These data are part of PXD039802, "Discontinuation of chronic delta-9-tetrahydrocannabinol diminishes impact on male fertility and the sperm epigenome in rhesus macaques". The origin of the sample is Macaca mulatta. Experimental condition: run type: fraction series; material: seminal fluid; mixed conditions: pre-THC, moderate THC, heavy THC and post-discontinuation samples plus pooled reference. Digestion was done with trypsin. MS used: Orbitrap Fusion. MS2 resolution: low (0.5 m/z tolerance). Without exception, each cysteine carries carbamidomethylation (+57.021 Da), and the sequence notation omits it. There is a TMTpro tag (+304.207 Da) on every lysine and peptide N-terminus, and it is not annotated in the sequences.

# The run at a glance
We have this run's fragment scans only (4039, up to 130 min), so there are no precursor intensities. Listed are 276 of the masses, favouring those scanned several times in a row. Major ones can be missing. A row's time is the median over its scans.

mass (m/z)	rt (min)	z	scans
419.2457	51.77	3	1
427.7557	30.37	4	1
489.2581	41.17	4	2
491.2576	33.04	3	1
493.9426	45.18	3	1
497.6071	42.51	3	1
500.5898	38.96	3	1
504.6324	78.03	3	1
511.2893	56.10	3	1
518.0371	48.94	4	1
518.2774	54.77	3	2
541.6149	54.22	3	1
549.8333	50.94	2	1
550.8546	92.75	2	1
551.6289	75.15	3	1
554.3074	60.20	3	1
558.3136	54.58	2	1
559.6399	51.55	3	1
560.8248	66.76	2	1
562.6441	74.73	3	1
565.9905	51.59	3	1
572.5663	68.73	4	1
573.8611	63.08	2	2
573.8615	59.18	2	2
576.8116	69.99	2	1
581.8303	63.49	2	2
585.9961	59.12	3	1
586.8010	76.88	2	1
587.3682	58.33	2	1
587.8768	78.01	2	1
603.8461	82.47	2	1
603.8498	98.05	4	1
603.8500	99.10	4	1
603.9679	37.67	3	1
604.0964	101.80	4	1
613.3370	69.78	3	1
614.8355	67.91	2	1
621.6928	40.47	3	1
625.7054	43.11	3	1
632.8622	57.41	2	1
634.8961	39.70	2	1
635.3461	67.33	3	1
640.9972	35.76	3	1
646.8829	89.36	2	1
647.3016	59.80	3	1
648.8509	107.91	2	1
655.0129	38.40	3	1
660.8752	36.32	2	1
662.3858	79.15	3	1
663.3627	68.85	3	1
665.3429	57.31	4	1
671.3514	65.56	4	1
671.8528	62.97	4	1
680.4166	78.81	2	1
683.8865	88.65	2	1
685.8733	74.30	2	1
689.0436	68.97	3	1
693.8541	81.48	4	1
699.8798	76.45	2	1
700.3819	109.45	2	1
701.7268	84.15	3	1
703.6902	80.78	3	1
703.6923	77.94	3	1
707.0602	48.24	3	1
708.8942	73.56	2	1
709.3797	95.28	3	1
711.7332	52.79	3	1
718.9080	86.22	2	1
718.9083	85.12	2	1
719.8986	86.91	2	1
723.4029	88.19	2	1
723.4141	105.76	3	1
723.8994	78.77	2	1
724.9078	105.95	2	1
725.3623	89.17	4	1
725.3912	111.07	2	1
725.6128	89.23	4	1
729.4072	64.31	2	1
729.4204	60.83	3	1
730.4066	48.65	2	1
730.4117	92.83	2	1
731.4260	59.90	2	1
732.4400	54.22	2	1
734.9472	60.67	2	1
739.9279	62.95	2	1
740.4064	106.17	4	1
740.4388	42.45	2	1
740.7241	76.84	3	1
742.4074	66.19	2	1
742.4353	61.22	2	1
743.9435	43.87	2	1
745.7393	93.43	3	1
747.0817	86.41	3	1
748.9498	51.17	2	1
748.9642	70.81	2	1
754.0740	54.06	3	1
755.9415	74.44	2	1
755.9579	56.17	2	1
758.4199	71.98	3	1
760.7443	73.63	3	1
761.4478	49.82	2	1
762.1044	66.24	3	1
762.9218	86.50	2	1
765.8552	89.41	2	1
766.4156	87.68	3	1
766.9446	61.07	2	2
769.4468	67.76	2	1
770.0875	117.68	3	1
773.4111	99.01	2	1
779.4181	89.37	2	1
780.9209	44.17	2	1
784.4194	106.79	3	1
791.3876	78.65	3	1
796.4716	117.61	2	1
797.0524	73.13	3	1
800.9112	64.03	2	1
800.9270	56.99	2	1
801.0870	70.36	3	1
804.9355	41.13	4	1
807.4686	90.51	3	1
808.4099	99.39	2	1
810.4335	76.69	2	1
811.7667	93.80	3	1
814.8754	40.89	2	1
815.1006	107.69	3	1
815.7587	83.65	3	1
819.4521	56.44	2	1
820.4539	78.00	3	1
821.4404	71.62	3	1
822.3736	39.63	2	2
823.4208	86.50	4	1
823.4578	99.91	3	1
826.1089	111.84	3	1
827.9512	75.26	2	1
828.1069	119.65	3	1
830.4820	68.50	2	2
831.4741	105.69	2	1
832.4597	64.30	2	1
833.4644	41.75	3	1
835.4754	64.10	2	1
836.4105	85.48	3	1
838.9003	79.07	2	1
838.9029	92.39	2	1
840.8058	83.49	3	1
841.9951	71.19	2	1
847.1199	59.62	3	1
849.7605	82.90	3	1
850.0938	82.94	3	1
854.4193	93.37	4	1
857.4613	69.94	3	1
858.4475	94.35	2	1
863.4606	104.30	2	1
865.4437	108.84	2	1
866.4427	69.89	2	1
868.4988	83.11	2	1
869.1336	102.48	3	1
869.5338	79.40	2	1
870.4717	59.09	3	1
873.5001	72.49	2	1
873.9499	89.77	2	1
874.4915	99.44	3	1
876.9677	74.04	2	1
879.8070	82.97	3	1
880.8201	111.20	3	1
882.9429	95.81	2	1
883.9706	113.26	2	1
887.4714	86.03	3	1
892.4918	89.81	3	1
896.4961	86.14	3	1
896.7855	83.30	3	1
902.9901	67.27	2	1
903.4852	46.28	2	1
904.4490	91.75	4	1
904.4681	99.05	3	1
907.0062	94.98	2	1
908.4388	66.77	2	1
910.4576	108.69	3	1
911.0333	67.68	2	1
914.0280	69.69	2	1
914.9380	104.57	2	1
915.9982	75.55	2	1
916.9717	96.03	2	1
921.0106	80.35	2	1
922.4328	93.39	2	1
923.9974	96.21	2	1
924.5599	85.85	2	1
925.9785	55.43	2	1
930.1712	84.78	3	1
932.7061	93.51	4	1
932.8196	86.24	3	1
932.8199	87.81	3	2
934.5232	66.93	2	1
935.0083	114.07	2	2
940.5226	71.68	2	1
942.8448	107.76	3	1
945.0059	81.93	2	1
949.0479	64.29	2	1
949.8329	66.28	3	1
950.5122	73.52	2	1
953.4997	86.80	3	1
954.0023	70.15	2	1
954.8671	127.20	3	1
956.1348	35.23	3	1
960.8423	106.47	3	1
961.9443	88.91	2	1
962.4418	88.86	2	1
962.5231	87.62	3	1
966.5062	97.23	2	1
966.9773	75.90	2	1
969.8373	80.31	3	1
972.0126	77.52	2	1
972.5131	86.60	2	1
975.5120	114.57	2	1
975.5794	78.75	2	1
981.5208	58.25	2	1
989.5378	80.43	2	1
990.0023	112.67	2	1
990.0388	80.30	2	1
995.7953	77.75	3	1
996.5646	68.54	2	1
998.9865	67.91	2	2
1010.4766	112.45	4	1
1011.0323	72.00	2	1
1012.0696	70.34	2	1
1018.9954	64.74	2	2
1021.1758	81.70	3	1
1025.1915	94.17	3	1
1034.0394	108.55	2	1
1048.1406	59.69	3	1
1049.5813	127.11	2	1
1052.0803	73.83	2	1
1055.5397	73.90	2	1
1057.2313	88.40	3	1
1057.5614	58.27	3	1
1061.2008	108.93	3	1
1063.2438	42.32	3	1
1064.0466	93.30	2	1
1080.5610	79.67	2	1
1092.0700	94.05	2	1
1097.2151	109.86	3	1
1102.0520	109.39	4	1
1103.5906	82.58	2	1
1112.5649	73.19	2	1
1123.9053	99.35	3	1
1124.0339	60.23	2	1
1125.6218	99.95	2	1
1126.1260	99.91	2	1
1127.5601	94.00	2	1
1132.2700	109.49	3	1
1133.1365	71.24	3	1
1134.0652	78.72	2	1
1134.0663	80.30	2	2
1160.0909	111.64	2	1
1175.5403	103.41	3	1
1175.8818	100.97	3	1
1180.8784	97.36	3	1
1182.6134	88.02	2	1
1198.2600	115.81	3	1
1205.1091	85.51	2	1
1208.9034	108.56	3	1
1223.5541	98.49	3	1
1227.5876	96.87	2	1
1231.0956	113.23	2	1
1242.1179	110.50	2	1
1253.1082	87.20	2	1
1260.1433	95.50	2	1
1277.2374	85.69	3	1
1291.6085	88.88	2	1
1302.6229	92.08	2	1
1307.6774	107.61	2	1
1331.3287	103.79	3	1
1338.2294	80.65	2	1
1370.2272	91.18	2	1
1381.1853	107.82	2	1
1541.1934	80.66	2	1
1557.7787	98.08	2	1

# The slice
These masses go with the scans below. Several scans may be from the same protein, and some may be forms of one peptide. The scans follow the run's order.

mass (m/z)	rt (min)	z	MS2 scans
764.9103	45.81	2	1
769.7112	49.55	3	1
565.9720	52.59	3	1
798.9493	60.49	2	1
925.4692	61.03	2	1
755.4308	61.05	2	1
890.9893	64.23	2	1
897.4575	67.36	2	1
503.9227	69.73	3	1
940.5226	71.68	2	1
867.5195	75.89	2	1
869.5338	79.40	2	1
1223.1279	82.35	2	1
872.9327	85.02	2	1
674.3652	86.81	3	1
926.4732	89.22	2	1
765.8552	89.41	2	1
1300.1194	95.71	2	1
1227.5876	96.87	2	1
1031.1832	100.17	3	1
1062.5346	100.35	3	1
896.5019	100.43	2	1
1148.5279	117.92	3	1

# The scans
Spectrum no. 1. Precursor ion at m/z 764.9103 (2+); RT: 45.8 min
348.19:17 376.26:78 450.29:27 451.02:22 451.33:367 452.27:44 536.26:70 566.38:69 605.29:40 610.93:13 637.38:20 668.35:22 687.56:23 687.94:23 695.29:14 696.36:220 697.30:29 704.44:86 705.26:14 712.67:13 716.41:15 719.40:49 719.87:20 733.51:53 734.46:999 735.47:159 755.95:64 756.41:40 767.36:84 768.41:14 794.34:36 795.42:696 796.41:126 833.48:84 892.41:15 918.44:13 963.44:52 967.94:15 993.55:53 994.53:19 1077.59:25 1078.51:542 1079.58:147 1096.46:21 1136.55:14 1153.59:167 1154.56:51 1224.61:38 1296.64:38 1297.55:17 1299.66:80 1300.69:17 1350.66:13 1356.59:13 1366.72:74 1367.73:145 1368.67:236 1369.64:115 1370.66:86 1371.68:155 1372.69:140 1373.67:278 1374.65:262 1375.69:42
Putative peptide: ACCVPADK (confidence 99%)
Fragment matches: b1 (376.26) | y1 (451.33) | y1 M+1 (452.27) | b2 (536.26) | y2 (566.38) | y3 (637.38) | a3 (668.35) | b3 (696.36) | b3 M+1 (697.30) | y4-H2O (716.41) | y4 (734.46) | y4 M+1 (735.47) | p-H2O^2+ (755.95) | a4 (767.36) | b4 (795.42) | b4 M+1 (796.41) | y5 (833.48) | b5 (892.41) | b6 (963.44) | y6 (993.55) | y6 M+1 (994.53) | b7 (1078.51) | b7 M+1 (1079.58) | y7 (1153.59) | y7 M+1 (1154.56)

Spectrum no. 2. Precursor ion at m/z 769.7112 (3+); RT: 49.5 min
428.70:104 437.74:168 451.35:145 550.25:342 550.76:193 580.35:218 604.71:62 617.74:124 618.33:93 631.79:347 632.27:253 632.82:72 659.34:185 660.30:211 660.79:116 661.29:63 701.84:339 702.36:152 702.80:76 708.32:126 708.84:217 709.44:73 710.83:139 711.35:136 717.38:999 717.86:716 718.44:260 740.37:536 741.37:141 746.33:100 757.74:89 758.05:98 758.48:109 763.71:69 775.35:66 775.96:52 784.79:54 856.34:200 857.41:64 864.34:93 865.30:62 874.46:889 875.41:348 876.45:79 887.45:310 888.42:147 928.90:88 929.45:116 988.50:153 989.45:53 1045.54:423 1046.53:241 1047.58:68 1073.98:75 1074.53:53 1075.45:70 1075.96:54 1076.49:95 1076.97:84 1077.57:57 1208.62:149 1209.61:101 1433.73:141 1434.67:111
Putative peptide: CGHSQPQYGTFCEK (confidence 99%)
Fragment matches: b5^2+ (437.74) | y1 (451.35) | b7^2+ (550.25) | y2 (580.35) | y7^2+ (604.71) | b8^2+ (631.79) | b3 (659.34) | b10-H2O^2+ (701.84) | y9-H2O^2+ (708.32) | b10^2+ (710.83) | y9^2+ (717.38) | y3 (740.37) | y3 M+1 (741.37) | b4 (746.33) | p-H2O^3+ (763.71) | b11-H2O^2+ (775.35) | b5-H2O or b12-NH3^2+ (856.34) | b12^2+ (864.34) | b5 (874.46) | b5 M+1 (875.41) | y4 (887.45) | y4 M+1 (888.42) | b13^2+ (928.90) | y5 (988.50) | y5 M+1 (989.45) | y6 (1045.54) | y6 M+1 (1046.53) | y7 (1208.62) | y7 M+1 (1209.61) | y9 (1433.73) | y9 M+1 (1434.67)

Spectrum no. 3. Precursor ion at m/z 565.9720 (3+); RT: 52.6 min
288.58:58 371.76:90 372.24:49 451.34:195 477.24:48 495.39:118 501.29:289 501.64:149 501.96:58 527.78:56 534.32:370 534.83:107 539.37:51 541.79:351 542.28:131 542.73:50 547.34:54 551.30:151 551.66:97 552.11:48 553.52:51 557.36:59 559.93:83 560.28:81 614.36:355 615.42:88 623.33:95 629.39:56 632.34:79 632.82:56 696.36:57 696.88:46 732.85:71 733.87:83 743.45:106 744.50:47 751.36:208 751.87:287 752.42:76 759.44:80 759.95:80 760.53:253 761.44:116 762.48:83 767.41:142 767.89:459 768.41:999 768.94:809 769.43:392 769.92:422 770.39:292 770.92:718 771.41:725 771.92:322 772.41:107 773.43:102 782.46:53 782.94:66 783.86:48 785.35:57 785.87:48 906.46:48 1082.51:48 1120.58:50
Putative peptide: none found

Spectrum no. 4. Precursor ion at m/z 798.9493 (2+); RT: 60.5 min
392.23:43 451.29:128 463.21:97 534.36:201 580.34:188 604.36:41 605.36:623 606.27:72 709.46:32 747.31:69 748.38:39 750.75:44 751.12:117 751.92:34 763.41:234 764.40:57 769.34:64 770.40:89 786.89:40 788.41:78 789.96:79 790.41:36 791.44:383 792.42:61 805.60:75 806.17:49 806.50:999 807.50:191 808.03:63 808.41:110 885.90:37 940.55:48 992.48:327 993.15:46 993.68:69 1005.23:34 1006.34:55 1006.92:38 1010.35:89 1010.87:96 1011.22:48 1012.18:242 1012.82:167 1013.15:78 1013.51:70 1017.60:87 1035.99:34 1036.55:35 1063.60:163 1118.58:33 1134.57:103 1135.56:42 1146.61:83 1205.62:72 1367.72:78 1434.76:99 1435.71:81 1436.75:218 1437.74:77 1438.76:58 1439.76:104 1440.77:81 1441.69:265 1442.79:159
Putative peptide: SAAAWPEEK (confidence 99%)
Fragment matches: b1 (392.23) | y1 (451.29) | b2 (463.21) | b3 (534.36) | y2 (580.34) | b4 (605.36) | b4 M+1 (606.27) | y3 (709.46) | a5 (763.41) | y4-H2O (788.41) | p-H2O^2+ (789.96) | b5 (791.44) | b5 M+1 (792.42) | y4 (806.50) | y4 M+1 (807.50) | y5 (992.48) | b7 (1017.60) | y6 (1063.60) | a8 (1118.58) | y7 (1134.57) | y7 M+1 (1135.56) | b8 (1146.61) | y8 (1205.62)

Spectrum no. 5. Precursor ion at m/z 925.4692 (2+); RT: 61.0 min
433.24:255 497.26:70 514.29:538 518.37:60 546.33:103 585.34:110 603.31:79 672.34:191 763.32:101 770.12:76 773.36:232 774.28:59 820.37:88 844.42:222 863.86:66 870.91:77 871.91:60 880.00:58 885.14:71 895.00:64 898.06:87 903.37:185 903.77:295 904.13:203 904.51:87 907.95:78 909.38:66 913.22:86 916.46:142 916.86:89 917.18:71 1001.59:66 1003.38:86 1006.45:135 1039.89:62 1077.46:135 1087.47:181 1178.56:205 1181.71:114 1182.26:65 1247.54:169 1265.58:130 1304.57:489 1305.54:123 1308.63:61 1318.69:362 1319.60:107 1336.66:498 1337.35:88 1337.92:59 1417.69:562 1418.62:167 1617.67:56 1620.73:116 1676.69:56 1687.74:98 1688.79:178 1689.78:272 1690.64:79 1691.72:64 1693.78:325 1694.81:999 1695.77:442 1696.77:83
Putative peptide: QLGCGWATSAPGNAR (confidence 99%)
Fragment matches: b1 (433.24) | y5-NH3 (497.26) | y5 (514.29) | a2 (518.37) | b2 (546.33) | y6 or b3-H2O (585.34) | b3 (603.31) | y7 (672.34) | b4 (763.32) | y8 (773.36) | y8 M+1 (774.28) | b5 (820.37) | y9 (844.42) | p-H2O^2+ (916.46) | b6 (1006.45) | b7 (1077.46) | y11 (1087.47) | b8 (1178.56) | y12 (1247.54) | b9 (1265.58) | y13 (1304.57) | y13 M+1 (1305.54) | a10 (1308.63) | b10-H2O (1318.69) | b10 (1336.66) | y14 (1417.69) | y14 M+1 (1418.62)

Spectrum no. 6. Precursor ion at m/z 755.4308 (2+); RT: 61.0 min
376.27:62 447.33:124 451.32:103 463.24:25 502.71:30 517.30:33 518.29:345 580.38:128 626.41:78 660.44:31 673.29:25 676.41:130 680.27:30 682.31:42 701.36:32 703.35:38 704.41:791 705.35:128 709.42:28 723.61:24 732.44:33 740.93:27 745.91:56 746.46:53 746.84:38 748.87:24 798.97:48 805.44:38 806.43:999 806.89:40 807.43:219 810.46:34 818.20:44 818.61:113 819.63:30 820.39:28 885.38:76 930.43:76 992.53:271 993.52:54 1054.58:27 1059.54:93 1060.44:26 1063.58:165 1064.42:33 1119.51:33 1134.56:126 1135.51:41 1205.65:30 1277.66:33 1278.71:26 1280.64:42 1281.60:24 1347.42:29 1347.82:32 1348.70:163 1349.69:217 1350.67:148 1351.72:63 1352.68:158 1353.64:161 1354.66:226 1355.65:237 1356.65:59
Compared with scan 4, this peptide measures about 87.04 Da lighter. Shared peaks include scan 4's y1, y2, y3, y4, y5, y6 and y7. Shifted by that mass: scan 4's b2 to 376.27 (b1 here), b3 to 447.33 (b2 here), b4 to 518.29 (b3 here), b5 to 704.41 (b4 here), b7 to 930.43 (b6 here).
Putative peptide: AAAWPEEK (confidence 99%)
Fragment matches: b1 (376.27) | b2 (447.33) | y1 (451.32) | b3 (518.29) | y2 (580.38) | a4 (676.41) | b4 (704.41) | b4 M+1 (705.35) | y3 (709.42) | p-H2O^2+ (746.46) | y4 (806.43) | b6 (930.43) | y5 (992.53) | y5 M+1 (993.52) | b7 (1059.54) | b7 M+1 (1060.44) | y6 (1063.58) | y6 M+1 (1064.42) | y7 (1134.56) | y7 M+1 (1135.51)

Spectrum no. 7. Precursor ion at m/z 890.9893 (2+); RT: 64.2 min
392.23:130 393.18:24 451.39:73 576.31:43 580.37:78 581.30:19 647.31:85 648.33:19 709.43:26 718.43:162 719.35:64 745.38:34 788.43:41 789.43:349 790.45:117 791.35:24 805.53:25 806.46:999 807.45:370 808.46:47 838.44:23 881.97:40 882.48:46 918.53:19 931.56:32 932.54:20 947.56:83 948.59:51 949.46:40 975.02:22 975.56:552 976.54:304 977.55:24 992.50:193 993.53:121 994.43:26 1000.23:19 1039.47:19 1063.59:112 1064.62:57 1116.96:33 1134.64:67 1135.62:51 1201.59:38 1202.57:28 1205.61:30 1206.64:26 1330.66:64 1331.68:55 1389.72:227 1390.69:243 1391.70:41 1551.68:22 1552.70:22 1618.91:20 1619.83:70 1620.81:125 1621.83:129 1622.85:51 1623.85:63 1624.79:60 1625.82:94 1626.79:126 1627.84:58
Compared with scan 4, the neutral mass is about 184.08 Da heavier. Recurring here: scan 4's y1, y2, y3, y4, y5, y6, y7 and y8. Shifted by that mass: scan 4's b2 to 647.31 (b4 here), b3 to 718.43 (b5 here), b4 to 789.43 (b6 here), b5 to 975.56 (b7 here), b7 to 1201.59 (b9 here).
Putative peptide: SPSAAAWPEEK (confidence 99%)
Fragment matches: b1 (392.23) | b1 M+1 (393.18) | y1 (451.39) | b3 (576.31) | y2 (580.37) | y2 M+1 (581.30) | b4 (647.31) | b4 M+1 (648.33) | y3 (709.43) | b5 (718.43) | b5 M+1 (719.35) | y4-H2O (788.43) | b6 (789.43) | b6 M+1 (790.45) | y4 (806.46) | y4 M+1 (807.45) | p-H2O^2+ (881.97) | a7 (947.56) | b7 (975.56) | b7 M+1 (976.54) | y5 (992.50) | y5 M+1 (993.53) | y6 (1063.59) | y6 M+1 (1064.62) | y7 (1134.64) | y7 M+1 (1135.62) | b9 (1201.59) | b9 M+1 (1202.57) | y8 (1205.61) | y8 M+1 (1206.64) | b10 (1330.66) | b10 M+1 (1331.68) | y10 (1389.72) | y10 M+1 (1390.69)

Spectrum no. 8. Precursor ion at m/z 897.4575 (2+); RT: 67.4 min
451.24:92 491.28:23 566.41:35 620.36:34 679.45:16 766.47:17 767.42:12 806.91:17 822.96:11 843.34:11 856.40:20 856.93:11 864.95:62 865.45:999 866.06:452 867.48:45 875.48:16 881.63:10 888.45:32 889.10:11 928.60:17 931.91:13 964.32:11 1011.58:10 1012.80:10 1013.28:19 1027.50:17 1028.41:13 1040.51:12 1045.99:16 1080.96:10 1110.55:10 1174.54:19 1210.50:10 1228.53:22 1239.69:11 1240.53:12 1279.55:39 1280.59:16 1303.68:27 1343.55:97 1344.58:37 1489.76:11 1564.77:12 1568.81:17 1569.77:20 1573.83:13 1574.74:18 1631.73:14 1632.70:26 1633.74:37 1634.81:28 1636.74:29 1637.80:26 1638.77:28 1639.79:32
Putative peptide: WEM(+15.99)CTSIDK (confidence 90%)
Fragment matches: y1 (451.24) | b1 (491.28) | y2 (566.41) | b2 (620.36) | y3 (679.45) | y5 (867.48) | p-H2O^2+ (888.45) | b7 (1228.53) | y8 (1303.68) | b8 (1343.55) | b8 M+1 (1344.58)

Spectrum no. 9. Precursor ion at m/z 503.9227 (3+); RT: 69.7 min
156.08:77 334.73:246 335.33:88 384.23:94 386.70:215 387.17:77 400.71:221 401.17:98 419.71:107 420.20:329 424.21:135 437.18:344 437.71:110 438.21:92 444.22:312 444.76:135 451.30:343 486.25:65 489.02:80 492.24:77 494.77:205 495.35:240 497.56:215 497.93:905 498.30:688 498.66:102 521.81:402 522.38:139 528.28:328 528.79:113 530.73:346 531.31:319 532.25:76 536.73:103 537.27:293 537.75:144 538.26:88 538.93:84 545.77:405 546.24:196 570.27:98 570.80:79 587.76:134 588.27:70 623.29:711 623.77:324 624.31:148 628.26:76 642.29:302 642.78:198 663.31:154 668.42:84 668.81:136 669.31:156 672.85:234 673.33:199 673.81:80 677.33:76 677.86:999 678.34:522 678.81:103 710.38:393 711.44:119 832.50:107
Putative peptide: DGWHSWPIAH (confidence 99%)
Fragment matches: y1 (156.08) | b4^2+ (400.71) | b1 (420.20) | y7^2+ (424.21) | y4 (437.18) | b5^2+ (444.22) | p-H2O^3+ (497.93) | b6-H2O^2+ (528.28) | b6^2+ (537.27) | y9^2+ (545.77) | y5 (623.29) | b8^2+ (642.29) | b3 (663.31) | b9-H2O^2+ (668.81) | b9^2+ (677.86) | y6 (710.38) | y6 M+1 (711.44)

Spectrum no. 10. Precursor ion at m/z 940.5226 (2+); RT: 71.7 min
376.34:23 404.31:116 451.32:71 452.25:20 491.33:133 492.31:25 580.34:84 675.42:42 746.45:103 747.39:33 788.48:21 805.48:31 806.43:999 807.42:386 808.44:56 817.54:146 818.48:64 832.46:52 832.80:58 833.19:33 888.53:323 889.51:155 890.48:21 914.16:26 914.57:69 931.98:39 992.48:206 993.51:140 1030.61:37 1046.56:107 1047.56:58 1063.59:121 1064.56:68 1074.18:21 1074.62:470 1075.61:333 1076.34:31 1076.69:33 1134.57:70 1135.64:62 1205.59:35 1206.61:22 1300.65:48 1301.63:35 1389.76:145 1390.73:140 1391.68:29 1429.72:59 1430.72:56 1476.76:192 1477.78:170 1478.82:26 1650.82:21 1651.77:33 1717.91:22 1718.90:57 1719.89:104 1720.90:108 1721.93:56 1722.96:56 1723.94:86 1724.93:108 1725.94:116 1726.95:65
Against scan 7, the neutral mass is about 99.07 Da heavier. Recurring here: that scan's y1, y2, y4, y5, y6, y7, y8 and y10. Moved by the same mass: that scan's b1 to 491.33 (b2 here), b3 to 675.42 (b4 here), b4 to 746.45 (b5 here), b5 to 817.54 (b6 here), b6 to 888.53 (b7 here).
Putative peptide: VSPSAAAWPEEK (confidence 99%)
Fragment matches: a1 (376.34) | b1 (404.31) | y1 (451.32) | y1 M+1 (452.25) | b2 (491.33) | b2 M+1 (492.31) | y2 (580.34) | b4 (675.42) | b5 (746.45) | b5 M+1 (747.39) | y4-H2O (788.48) | y4 (806.43) | y4 M+1 (807.42) | b6 (817.54) | b6 M+1 (818.48) | b7 (888.53) | b7 M+1 (889.51) | y5 (992.48) | y5 M+1 (993.51) | y6-NH3 or a8 (1046.56) | y6 (1063.59) | y6 M+1 (1064.56) | b8 (1074.62) | b8 M+1 (1075.61) | y7 (1134.57) | y7 M+1 (1135.64) | y8 (1205.59) | y8 M+1 (1206.61) | b10 (1300.65) | b10 M+1 (1301.63) | y10 (1389.76) | y10 M+1 (1390.73) | b11 (1429.72) | b11 M+1 (1430.72) | y11 (1476.76) | y11 M+1 (1477.78)

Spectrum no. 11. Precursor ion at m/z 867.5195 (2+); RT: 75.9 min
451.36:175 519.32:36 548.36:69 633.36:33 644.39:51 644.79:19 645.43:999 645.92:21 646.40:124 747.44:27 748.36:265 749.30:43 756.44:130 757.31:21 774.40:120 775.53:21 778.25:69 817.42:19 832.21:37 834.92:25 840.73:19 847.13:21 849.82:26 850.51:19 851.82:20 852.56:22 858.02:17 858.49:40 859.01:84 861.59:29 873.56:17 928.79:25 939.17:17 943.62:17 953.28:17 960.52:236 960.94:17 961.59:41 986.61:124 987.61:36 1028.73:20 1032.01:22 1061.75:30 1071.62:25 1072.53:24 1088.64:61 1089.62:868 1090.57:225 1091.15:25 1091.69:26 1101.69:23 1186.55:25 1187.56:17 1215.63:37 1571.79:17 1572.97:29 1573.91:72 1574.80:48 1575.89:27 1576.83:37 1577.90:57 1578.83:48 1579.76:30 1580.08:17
Putative peptide: unidentified

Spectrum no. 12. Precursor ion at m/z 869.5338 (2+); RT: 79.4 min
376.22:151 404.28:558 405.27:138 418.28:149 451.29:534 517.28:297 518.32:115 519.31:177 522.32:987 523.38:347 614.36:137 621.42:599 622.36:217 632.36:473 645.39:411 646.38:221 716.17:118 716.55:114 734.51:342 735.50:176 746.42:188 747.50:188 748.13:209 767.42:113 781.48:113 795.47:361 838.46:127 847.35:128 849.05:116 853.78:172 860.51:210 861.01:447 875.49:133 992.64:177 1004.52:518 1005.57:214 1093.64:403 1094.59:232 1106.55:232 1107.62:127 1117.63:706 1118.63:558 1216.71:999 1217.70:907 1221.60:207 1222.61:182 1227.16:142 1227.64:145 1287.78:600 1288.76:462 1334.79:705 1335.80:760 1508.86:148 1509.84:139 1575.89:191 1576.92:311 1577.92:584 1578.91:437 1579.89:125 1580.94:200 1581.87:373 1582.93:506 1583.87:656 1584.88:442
Putative peptide: VLSLQEEIAK (confidence 35%) or something else (confidence 65%)
Fragment matches: a1 (376.22) | b1 (404.28) | b1 M+1 (405.27) | y1 (451.29) | b2 (517.28) | b2 M+1 (518.32) | y2 (522.32) | y2 M+1 (523.38) | y4-H2O (746.42) | y4-NH3 (747.50) | p-H2O^2+ (861.01) | y5-H2O (875.49) | b8 (1216.71) | b8 M+1 (1217.70) | y8 (1221.60) | y8 M+1 (1222.61) | b9 (1287.78) | b9 M+1 (1288.76) | y9 (1334.79)

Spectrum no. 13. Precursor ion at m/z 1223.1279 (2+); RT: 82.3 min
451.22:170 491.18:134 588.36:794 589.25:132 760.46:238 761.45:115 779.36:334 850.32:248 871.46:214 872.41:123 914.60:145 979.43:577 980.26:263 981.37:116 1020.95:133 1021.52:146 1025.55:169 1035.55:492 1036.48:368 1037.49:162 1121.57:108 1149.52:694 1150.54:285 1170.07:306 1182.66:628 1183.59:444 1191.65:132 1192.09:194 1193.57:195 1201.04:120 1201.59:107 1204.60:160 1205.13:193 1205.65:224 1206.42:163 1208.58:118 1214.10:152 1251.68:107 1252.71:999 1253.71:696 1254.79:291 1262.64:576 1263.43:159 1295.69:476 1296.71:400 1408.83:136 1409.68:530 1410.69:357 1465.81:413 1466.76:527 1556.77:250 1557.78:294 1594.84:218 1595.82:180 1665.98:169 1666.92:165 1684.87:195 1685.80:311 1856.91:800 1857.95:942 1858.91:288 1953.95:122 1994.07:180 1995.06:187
Putative peptide: GECQAEGILFFQGDHK selected as M+1 (confidence 99%)
Fragment matches: y1 (451.22) | b2 (491.18) | y2 (588.36) | y2 M+1 (589.25) | y4 (760.46) | y4 M+1 (761.45) | b4 (779.36) | b5 (850.32) | y5-NH3 (871.46) | y5-NH3 M+1 (872.41) | b6 (979.43) | b6 M+1 (980.26) | y6 (1035.55) | a8 (1121.57) | b8 (1149.52) | b8 M+1 (1150.54) | y7 (1182.66) | y7 M+1 (1183.59) | b9 (1262.64) | y8 (1295.69) | y8 M+1 (1296.71) | y9 (1408.83) | b10 (1409.68) | b10 M+1 (1410.69) | y10 (1465.81) | b11 (1556.77) | b11 M+1 (1557.78) | y11 (1594.84) | y11 M+1 (1595.82) | y12 (1665.98) | y12 M+1 (1666.92) | b12 (1684.87) | b14 (1856.91) | b14 M+1 (1857.95) | y14 (1953.95) | b15 (1994.07) | b15 M+1 (1995.06)

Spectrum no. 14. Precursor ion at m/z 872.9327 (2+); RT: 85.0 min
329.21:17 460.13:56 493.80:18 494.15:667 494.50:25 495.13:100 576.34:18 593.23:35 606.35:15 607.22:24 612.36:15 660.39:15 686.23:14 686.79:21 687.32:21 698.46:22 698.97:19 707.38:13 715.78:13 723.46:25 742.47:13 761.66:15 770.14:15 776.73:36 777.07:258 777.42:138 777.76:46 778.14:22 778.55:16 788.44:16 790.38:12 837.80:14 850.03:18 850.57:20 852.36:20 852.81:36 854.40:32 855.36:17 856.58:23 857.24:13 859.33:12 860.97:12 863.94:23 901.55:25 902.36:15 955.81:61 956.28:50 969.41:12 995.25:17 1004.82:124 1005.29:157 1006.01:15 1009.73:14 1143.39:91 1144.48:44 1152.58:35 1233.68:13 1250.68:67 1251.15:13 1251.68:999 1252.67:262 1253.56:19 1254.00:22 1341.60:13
Putative peptide: VFVGATDSAVPCAM(+15.99) (confidence 45%) or something else (confidence 55%)
Fragment matches: y4 (494.15) | y5 (593.23) | p-H2O^2+ (863.94) | b9 (1152.58) | b10 (1251.68) | b10 M+1 (1252.67)

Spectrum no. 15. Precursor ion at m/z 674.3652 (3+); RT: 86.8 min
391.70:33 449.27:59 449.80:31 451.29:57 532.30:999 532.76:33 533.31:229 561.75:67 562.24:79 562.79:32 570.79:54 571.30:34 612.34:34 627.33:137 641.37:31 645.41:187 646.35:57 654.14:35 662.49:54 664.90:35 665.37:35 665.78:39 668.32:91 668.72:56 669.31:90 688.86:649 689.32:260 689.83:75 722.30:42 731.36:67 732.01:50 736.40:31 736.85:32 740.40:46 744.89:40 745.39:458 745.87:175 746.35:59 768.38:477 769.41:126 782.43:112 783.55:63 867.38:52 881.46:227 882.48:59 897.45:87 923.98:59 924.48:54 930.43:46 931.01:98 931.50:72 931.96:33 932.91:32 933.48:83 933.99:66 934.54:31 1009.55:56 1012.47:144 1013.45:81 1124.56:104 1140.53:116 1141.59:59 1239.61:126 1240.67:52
Putative peptide: SYGGVIQDDHIPFLR (confidence 99%)
Fragment matches: y6^2+ (391.70) | y7^2+ (449.27) | y4 (532.30) | y9^2+ (570.79) | b3 (612.34) | y10^2+ or y5-H2O (627.33) | a4 (641.37) | y5 (645.41) | y5 M+1 (646.35) | b10^2+ (688.86) | a5 (740.40) | b11^2+ (745.39) | b5 (768.38) | b5 M+1 (769.41) | y6 (782.43) | y6 M+1 (783.55) | b13^2+ (867.38) | b6 (881.46) | b6 M+1 (882.48) | y7 (897.45) | b14^2+ (923.98) | b7 (1009.55) | y8 (1012.47) | y8 M+1 (1013.45) | b8 (1124.56) | y9 (1140.53) | y9 M+1 (1141.59) | b9 (1239.61) | b9 M+1 (1240.67)

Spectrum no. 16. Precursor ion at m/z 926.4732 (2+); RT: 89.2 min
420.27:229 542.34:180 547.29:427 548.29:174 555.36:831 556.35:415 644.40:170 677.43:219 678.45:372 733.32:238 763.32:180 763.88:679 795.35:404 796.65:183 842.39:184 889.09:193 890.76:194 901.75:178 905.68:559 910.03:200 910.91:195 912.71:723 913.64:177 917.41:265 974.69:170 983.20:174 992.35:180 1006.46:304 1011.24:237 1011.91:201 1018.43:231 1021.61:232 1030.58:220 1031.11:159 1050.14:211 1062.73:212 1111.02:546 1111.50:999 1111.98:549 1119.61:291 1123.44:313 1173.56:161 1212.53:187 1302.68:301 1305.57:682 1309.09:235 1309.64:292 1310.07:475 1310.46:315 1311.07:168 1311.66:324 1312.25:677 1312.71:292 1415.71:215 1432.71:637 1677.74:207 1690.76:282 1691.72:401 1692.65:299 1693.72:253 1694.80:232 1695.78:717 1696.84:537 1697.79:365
Putative peptide: DQNTGWIGELGAMR (confidence 90%)
Fragment matches: b1 (420.27) | y5 (547.29) | b2 (548.29) | b3-H2O (644.40) | y7 (733.32) | b4 (763.32) | p-H2O^2+ (917.41) | b6 (1006.46) | b7 (1119.61) | y11-NH3 (1173.56) | b9 (1305.57) | y13-NH3 (1415.71) | y13 (1432.71) | b13 (1677.74)

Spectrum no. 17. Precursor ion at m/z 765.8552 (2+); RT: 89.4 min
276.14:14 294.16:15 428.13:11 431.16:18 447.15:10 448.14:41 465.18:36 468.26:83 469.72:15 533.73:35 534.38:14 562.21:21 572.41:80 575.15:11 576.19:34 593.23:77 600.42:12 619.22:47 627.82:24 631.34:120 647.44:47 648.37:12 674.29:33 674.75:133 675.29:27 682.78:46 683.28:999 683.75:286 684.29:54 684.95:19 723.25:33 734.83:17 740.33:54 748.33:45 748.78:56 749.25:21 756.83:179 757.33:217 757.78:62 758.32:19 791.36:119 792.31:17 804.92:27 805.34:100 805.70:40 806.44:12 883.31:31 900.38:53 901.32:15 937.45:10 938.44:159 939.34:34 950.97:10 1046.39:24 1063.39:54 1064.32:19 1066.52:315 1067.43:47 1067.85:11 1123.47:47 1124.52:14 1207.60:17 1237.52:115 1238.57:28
Putative peptide: YYCFQGNQF (confidence 99%)
Fragment matches: y2 (294.16) | y4-NH3 (448.14) | y4 (465.18) | b1 (468.26) | y5-NH3 (576.19) | y5 (593.23) | b2 (631.34) | y6-NH3 (723.25) | y6 (740.33) | p-H2O^2+ (756.83) | b3 (791.36) | b3 M+1 (792.31) | y7-NH3 (883.31) | y7 (900.38) | y7 M+1 (901.32) | b4 (938.44) | b4 M+1 (939.34) | y8-NH3 (1046.39) | y8 (1063.39) | y8 M+1 (1064.32) | b5 (1066.52) | b5 M+1 (1067.43) | b6 (1123.47) | b6 M+1 (1124.52) | b7 (1237.52) | b7 M+1 (1238.57)

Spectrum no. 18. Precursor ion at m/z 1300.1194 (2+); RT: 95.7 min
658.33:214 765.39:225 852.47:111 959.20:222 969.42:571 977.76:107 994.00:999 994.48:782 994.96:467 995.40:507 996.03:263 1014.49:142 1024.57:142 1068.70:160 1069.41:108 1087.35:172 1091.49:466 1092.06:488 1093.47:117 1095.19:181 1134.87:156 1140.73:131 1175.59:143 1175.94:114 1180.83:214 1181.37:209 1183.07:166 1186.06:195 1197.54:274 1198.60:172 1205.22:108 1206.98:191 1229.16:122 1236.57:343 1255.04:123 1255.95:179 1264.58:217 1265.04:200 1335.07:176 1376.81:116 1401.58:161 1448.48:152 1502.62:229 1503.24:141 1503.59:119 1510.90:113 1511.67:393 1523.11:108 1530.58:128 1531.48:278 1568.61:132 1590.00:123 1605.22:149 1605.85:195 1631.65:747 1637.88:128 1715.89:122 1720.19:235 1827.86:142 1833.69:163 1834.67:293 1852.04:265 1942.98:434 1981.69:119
Putative peptide: LSLFSSEESNLGANNYDDYR selected as M+1 (confidence 90%)
Fragment matches: b4 (765.39) | b5 (852.47) | y7 (959.20) | b7 (1068.70) | y9-H2O (1069.41) | y9 (1087.35) | b8 (1197.54) | b8 M+1 (1198.60) | y12 (1401.58) | b11 (1511.67) | y13 (1530.58) | b12 (1568.61) | y16 (1833.69)

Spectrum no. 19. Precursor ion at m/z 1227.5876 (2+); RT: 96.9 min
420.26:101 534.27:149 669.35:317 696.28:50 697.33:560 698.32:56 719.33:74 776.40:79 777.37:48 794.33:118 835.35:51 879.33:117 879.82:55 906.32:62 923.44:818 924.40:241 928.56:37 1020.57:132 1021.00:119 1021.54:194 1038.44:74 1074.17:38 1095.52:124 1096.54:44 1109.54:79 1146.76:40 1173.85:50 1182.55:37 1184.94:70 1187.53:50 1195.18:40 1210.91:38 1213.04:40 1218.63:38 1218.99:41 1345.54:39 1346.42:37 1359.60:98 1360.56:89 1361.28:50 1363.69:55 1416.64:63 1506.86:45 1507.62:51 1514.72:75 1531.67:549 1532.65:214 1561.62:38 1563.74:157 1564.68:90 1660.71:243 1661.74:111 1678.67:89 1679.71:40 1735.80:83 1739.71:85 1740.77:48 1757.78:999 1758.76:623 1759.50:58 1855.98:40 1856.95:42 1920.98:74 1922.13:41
Putative peptide: DNYPPGFSYADFGPQFTAR (confidence 99%)
Fragment matches: b1 (420.26) | b2 (534.27) | a3 (669.35) | b3 (697.33) | b3 M+1 (698.32) | y6 (719.33) | b4 (794.33) | y16^2+ (879.33) | y8 (923.44) | y8 M+1 (924.40) | y9-NH3 (1021.54) | y9 (1038.44) | b7 (1095.52) | b7 M+1 (1096.54) | y10 (1109.54) | b8 (1182.55) | p-H2O^2+ (1218.63) | b9 (1345.54) | b9 M+1 (1346.42) | y12 (1359.60) | y12 M+1 (1360.56) | b10 (1416.64) | b11-NH3 (1514.72) | b11 (1531.67) | b11 M+1 (1532.65) | y14 (1563.74) | y14 M+1 (1564.68) | y15 (1660.71) | b12 (1678.67) | b12 M+1 (1679.71) | b13 (1735.80) | y16-H2O (1739.71) | y16 (1757.78) | y16 M+1 (1758.76) | y17 (1920.98) | y17 M+1 (1922.13)

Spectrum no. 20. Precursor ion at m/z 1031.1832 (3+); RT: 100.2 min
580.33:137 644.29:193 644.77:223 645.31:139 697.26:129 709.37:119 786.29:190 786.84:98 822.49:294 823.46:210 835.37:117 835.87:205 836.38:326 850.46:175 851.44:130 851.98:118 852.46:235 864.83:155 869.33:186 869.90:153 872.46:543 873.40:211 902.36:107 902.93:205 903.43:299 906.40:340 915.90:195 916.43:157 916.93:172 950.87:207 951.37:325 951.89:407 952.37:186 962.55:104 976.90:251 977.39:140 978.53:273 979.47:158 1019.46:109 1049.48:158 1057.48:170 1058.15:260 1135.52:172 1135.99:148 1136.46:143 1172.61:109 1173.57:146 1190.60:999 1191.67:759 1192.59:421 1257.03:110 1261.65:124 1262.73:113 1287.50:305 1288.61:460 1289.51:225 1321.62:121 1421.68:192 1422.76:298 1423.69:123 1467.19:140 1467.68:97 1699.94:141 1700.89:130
Putative peptide: WQ(+0.98)WETHDPWVCAPDGVLEEK (confidence 55%) or WQWETHDPWVCAPDGVLEEK selected as M+1 (confidence 30%) or something else (confidence 15%)
Either deamidation, or the instrument picked a heavier isotope.
Fragment matches (first sequence): y2 (580.33) | b7^2+ (644.77) | y3 (709.37) | b9^2+ (786.29) | y4 (822.49) | b10^2+ (836.38) | y13^2+ (902.93) | y5-H2O (903.43) | b11^2+ (915.90) | b12^2+ (951.89) | y6 (978.53) | y6 M+1 (979.47) | b5-NH3 or y15-H2O^2+ (1019.46) | b14^2+ (1057.48) | b16^2+ (1135.52) | y8-H2O (1172.61) | b6 (1173.57) | y8 (1190.60) | y8 M+1 (1191.67) | b18^2+ (1257.03) | y9 (1261.65) | y9 M+1 (1262.73) | b7 (1288.61) | b7 M+1 (1289.51) | y10 (1421.68)

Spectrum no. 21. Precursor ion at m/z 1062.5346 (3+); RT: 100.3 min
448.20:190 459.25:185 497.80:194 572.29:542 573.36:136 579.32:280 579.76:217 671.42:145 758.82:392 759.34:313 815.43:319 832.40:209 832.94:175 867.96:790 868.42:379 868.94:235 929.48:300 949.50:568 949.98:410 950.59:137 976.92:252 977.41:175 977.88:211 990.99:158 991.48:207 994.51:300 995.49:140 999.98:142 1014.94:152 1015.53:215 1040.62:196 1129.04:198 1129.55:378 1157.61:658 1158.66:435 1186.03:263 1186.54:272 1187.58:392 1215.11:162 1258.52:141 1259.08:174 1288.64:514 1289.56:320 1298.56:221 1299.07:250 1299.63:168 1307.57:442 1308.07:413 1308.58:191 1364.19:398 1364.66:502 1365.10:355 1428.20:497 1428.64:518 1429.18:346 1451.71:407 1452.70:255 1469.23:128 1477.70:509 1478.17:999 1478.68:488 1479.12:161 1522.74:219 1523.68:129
Putative peptide: HVGPEAVYPFDFAYTEENGSVLQVGR (confidence 99%)
Fragment matches: b6^2+ (448.20) | y4 (459.25) | b7^2+ (497.80) | y5 (572.29) | y5 M+1 (573.36) | b8^2+ (579.32) | y6 (671.42) | b11^2+ (758.82) | y8 (815.43) | b12^2+ (832.40) | b13^2+ (867.96) | y9 (929.48) | b14^2+ (949.50) | b15-H2O^2+ (990.99) | b7 (994.51) | b7 M+1 (995.49) | b15^2+ (999.98) | y18^2+ (1014.94) | y10-H2O (1040.62) | b17^2+ (1129.04) | b8 (1157.61) | b8 M+1 (1158.66) | b18^2+ (1186.54) | y11 (1187.58) | b20^2+ (1258.52) | y12 (1288.64) | y12 M+1 (1289.56) | b21-H2O^2+ (1298.56) | b21^2+ (1307.57) | b22^2+ (1364.66) | b23^2+ (1428.64) | y13 (1451.71) | y13 M+1 (1452.70) | b24^2+ (1478.17) | y14 (1522.74) | y14 M+1 (1523.68)

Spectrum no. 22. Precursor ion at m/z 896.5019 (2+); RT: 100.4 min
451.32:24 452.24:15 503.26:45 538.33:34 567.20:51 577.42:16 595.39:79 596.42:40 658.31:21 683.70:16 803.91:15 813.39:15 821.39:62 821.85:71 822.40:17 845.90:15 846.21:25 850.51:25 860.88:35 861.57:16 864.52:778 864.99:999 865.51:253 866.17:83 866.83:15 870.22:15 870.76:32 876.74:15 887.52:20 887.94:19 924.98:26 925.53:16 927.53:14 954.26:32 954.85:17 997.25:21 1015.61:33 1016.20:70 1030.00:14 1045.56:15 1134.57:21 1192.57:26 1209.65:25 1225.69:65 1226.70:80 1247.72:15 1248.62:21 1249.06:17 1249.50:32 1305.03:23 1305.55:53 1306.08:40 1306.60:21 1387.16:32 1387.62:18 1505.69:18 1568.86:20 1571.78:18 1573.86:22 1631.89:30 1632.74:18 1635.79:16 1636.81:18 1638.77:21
Putative peptide: M(+15.99)DQGLGLVLQELR (confidence 90%)
Fragment matches: b2 (567.20) | y5 (658.31) | p-H2O^2+ (887.52) | b8 (1134.57) | y11 (1225.69)

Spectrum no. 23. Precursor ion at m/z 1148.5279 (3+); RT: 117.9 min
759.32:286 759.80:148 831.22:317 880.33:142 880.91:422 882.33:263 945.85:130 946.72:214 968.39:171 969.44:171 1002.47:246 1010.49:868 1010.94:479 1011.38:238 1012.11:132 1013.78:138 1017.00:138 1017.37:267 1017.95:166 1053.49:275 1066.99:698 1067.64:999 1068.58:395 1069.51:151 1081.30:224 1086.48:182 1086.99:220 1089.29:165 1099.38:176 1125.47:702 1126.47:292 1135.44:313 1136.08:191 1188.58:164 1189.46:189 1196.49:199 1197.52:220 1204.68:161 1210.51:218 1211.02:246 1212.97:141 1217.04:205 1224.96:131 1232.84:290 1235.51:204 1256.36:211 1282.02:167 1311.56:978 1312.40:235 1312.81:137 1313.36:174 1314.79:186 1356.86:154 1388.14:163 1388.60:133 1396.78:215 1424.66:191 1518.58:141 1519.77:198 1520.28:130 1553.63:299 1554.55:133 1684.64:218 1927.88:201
Putative peptide: SYFEHIGTYDNQMEIWGGENVEMSFR (confidence 99%)
Fragment matches: b10^2+ (759.32) | b4 (831.22) | b12^2+ (880.91) | y7 (882.33) | b13^2+ (945.85) | b5 (968.39) | b14^2+ (1010.49) | y8 (1011.38) | a6 (1053.49) | b15^2+ (1066.99) | y10 (1125.47) | y10 M+1 (1126.47) | b17^2+ (1188.58) | b18^2+ (1217.04) | b19^2+ (1282.02) | y11 (1311.56) | y11 M+1 (1312.40) | b21^2+ (1388.14) | y12 (1424.66) | y13 (1553.63) | y13 M+1 (1554.55) | y14 (1684.64)

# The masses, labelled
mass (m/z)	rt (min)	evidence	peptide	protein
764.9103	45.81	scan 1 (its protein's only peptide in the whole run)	ACCVPADK	Uncharacterized protein (G7N566) (rests on one peptide)
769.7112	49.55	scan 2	CGHSQPQYGTFCEK	SGSH
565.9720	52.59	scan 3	unassigned	-
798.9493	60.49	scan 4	SAAAWPEEK	QPCT
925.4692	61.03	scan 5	QLGCGWATSAPGNAR	SRCR domain-containing protein (F7HB63)
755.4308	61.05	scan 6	AAAWPEEK	QPCT
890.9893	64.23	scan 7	SPSAAAWPEEK	QPCT
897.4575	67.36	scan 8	WEM(+15.99)CTSIDK	FUCA1
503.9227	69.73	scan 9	DGWHSWPIAH	Hemopexin (G7NE15)
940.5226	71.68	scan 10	VSPSAAAWPEEK	QPCT
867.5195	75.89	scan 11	unassigned	-
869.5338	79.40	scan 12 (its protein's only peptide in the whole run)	VLSLQEEIAK (only a guess)	MYO5A, if the peptide is right (rests on one peptide)
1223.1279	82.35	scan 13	GECQAEGILFFQGDHK selected as M+1	Hemopexin (G7NE15)
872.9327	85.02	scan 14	VFVGATDSAVPCAM(+15.99) (only a guess)	QPCT, if the peptide is right
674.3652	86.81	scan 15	SYGGVIQDDHIPFLR	QPCT
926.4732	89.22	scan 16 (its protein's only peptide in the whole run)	DQNTGWIGELGAMR	IL4I1 (rests on one peptide)
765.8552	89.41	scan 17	YYCFQGNQF	Hemopexin (G7NE15)
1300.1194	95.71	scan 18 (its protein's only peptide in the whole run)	LSLFSSEESNLGANNYDDYR selected as M+1	Vitronectin (G7NGJ1) (rests on one peptide)
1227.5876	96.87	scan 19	DNYPPGFSYADFGPQFTAR	FUCA1
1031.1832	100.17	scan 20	WQ(+0.98)WETHDPWVCAPDGVLEEK (uncertain)	SGSH
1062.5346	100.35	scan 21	HVGPEAVYPFDFAYTEENGSVLQVGR	SGSH
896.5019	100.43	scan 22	M(+15.99)DQGLGLVLQELR	SGSH
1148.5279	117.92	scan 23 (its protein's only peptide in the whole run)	SYFEHIGTYDNQMEIWGGENVEMSFR	GALNT6 (rests on one peptide)

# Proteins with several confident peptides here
- Scans 2, 20, 21 and 22: 4 peptides of N-sulfoglucosamine sulfohydrolase (SGSH, F7HHZ9). These scans cover residues 125-150, 183-196, 246-258 and 471-490 of its 502 residues.
- Scans 4, 6, 7, 10 and 15: 5 peptides of Glutaminyl-peptide cyclotransferase (QPCT, G7N9U7). These scans cover residues 29-40 and 298-312 of its 361 residues. Scan 14 may belong here too.
- Scans 8 and 19: 2 peptides of Tissue alpha-L-fucosidase (FUCA1, F6Z3H3). These scans cover residues 199-217 and 397-405 of its 570 residues.
- Scans 9, 13 and 17: 3 peptides of Hemopexin (EGK_06541, G7NE15). These scans cover residues 152-167, 198-206 and 290-299 of its 462 residues.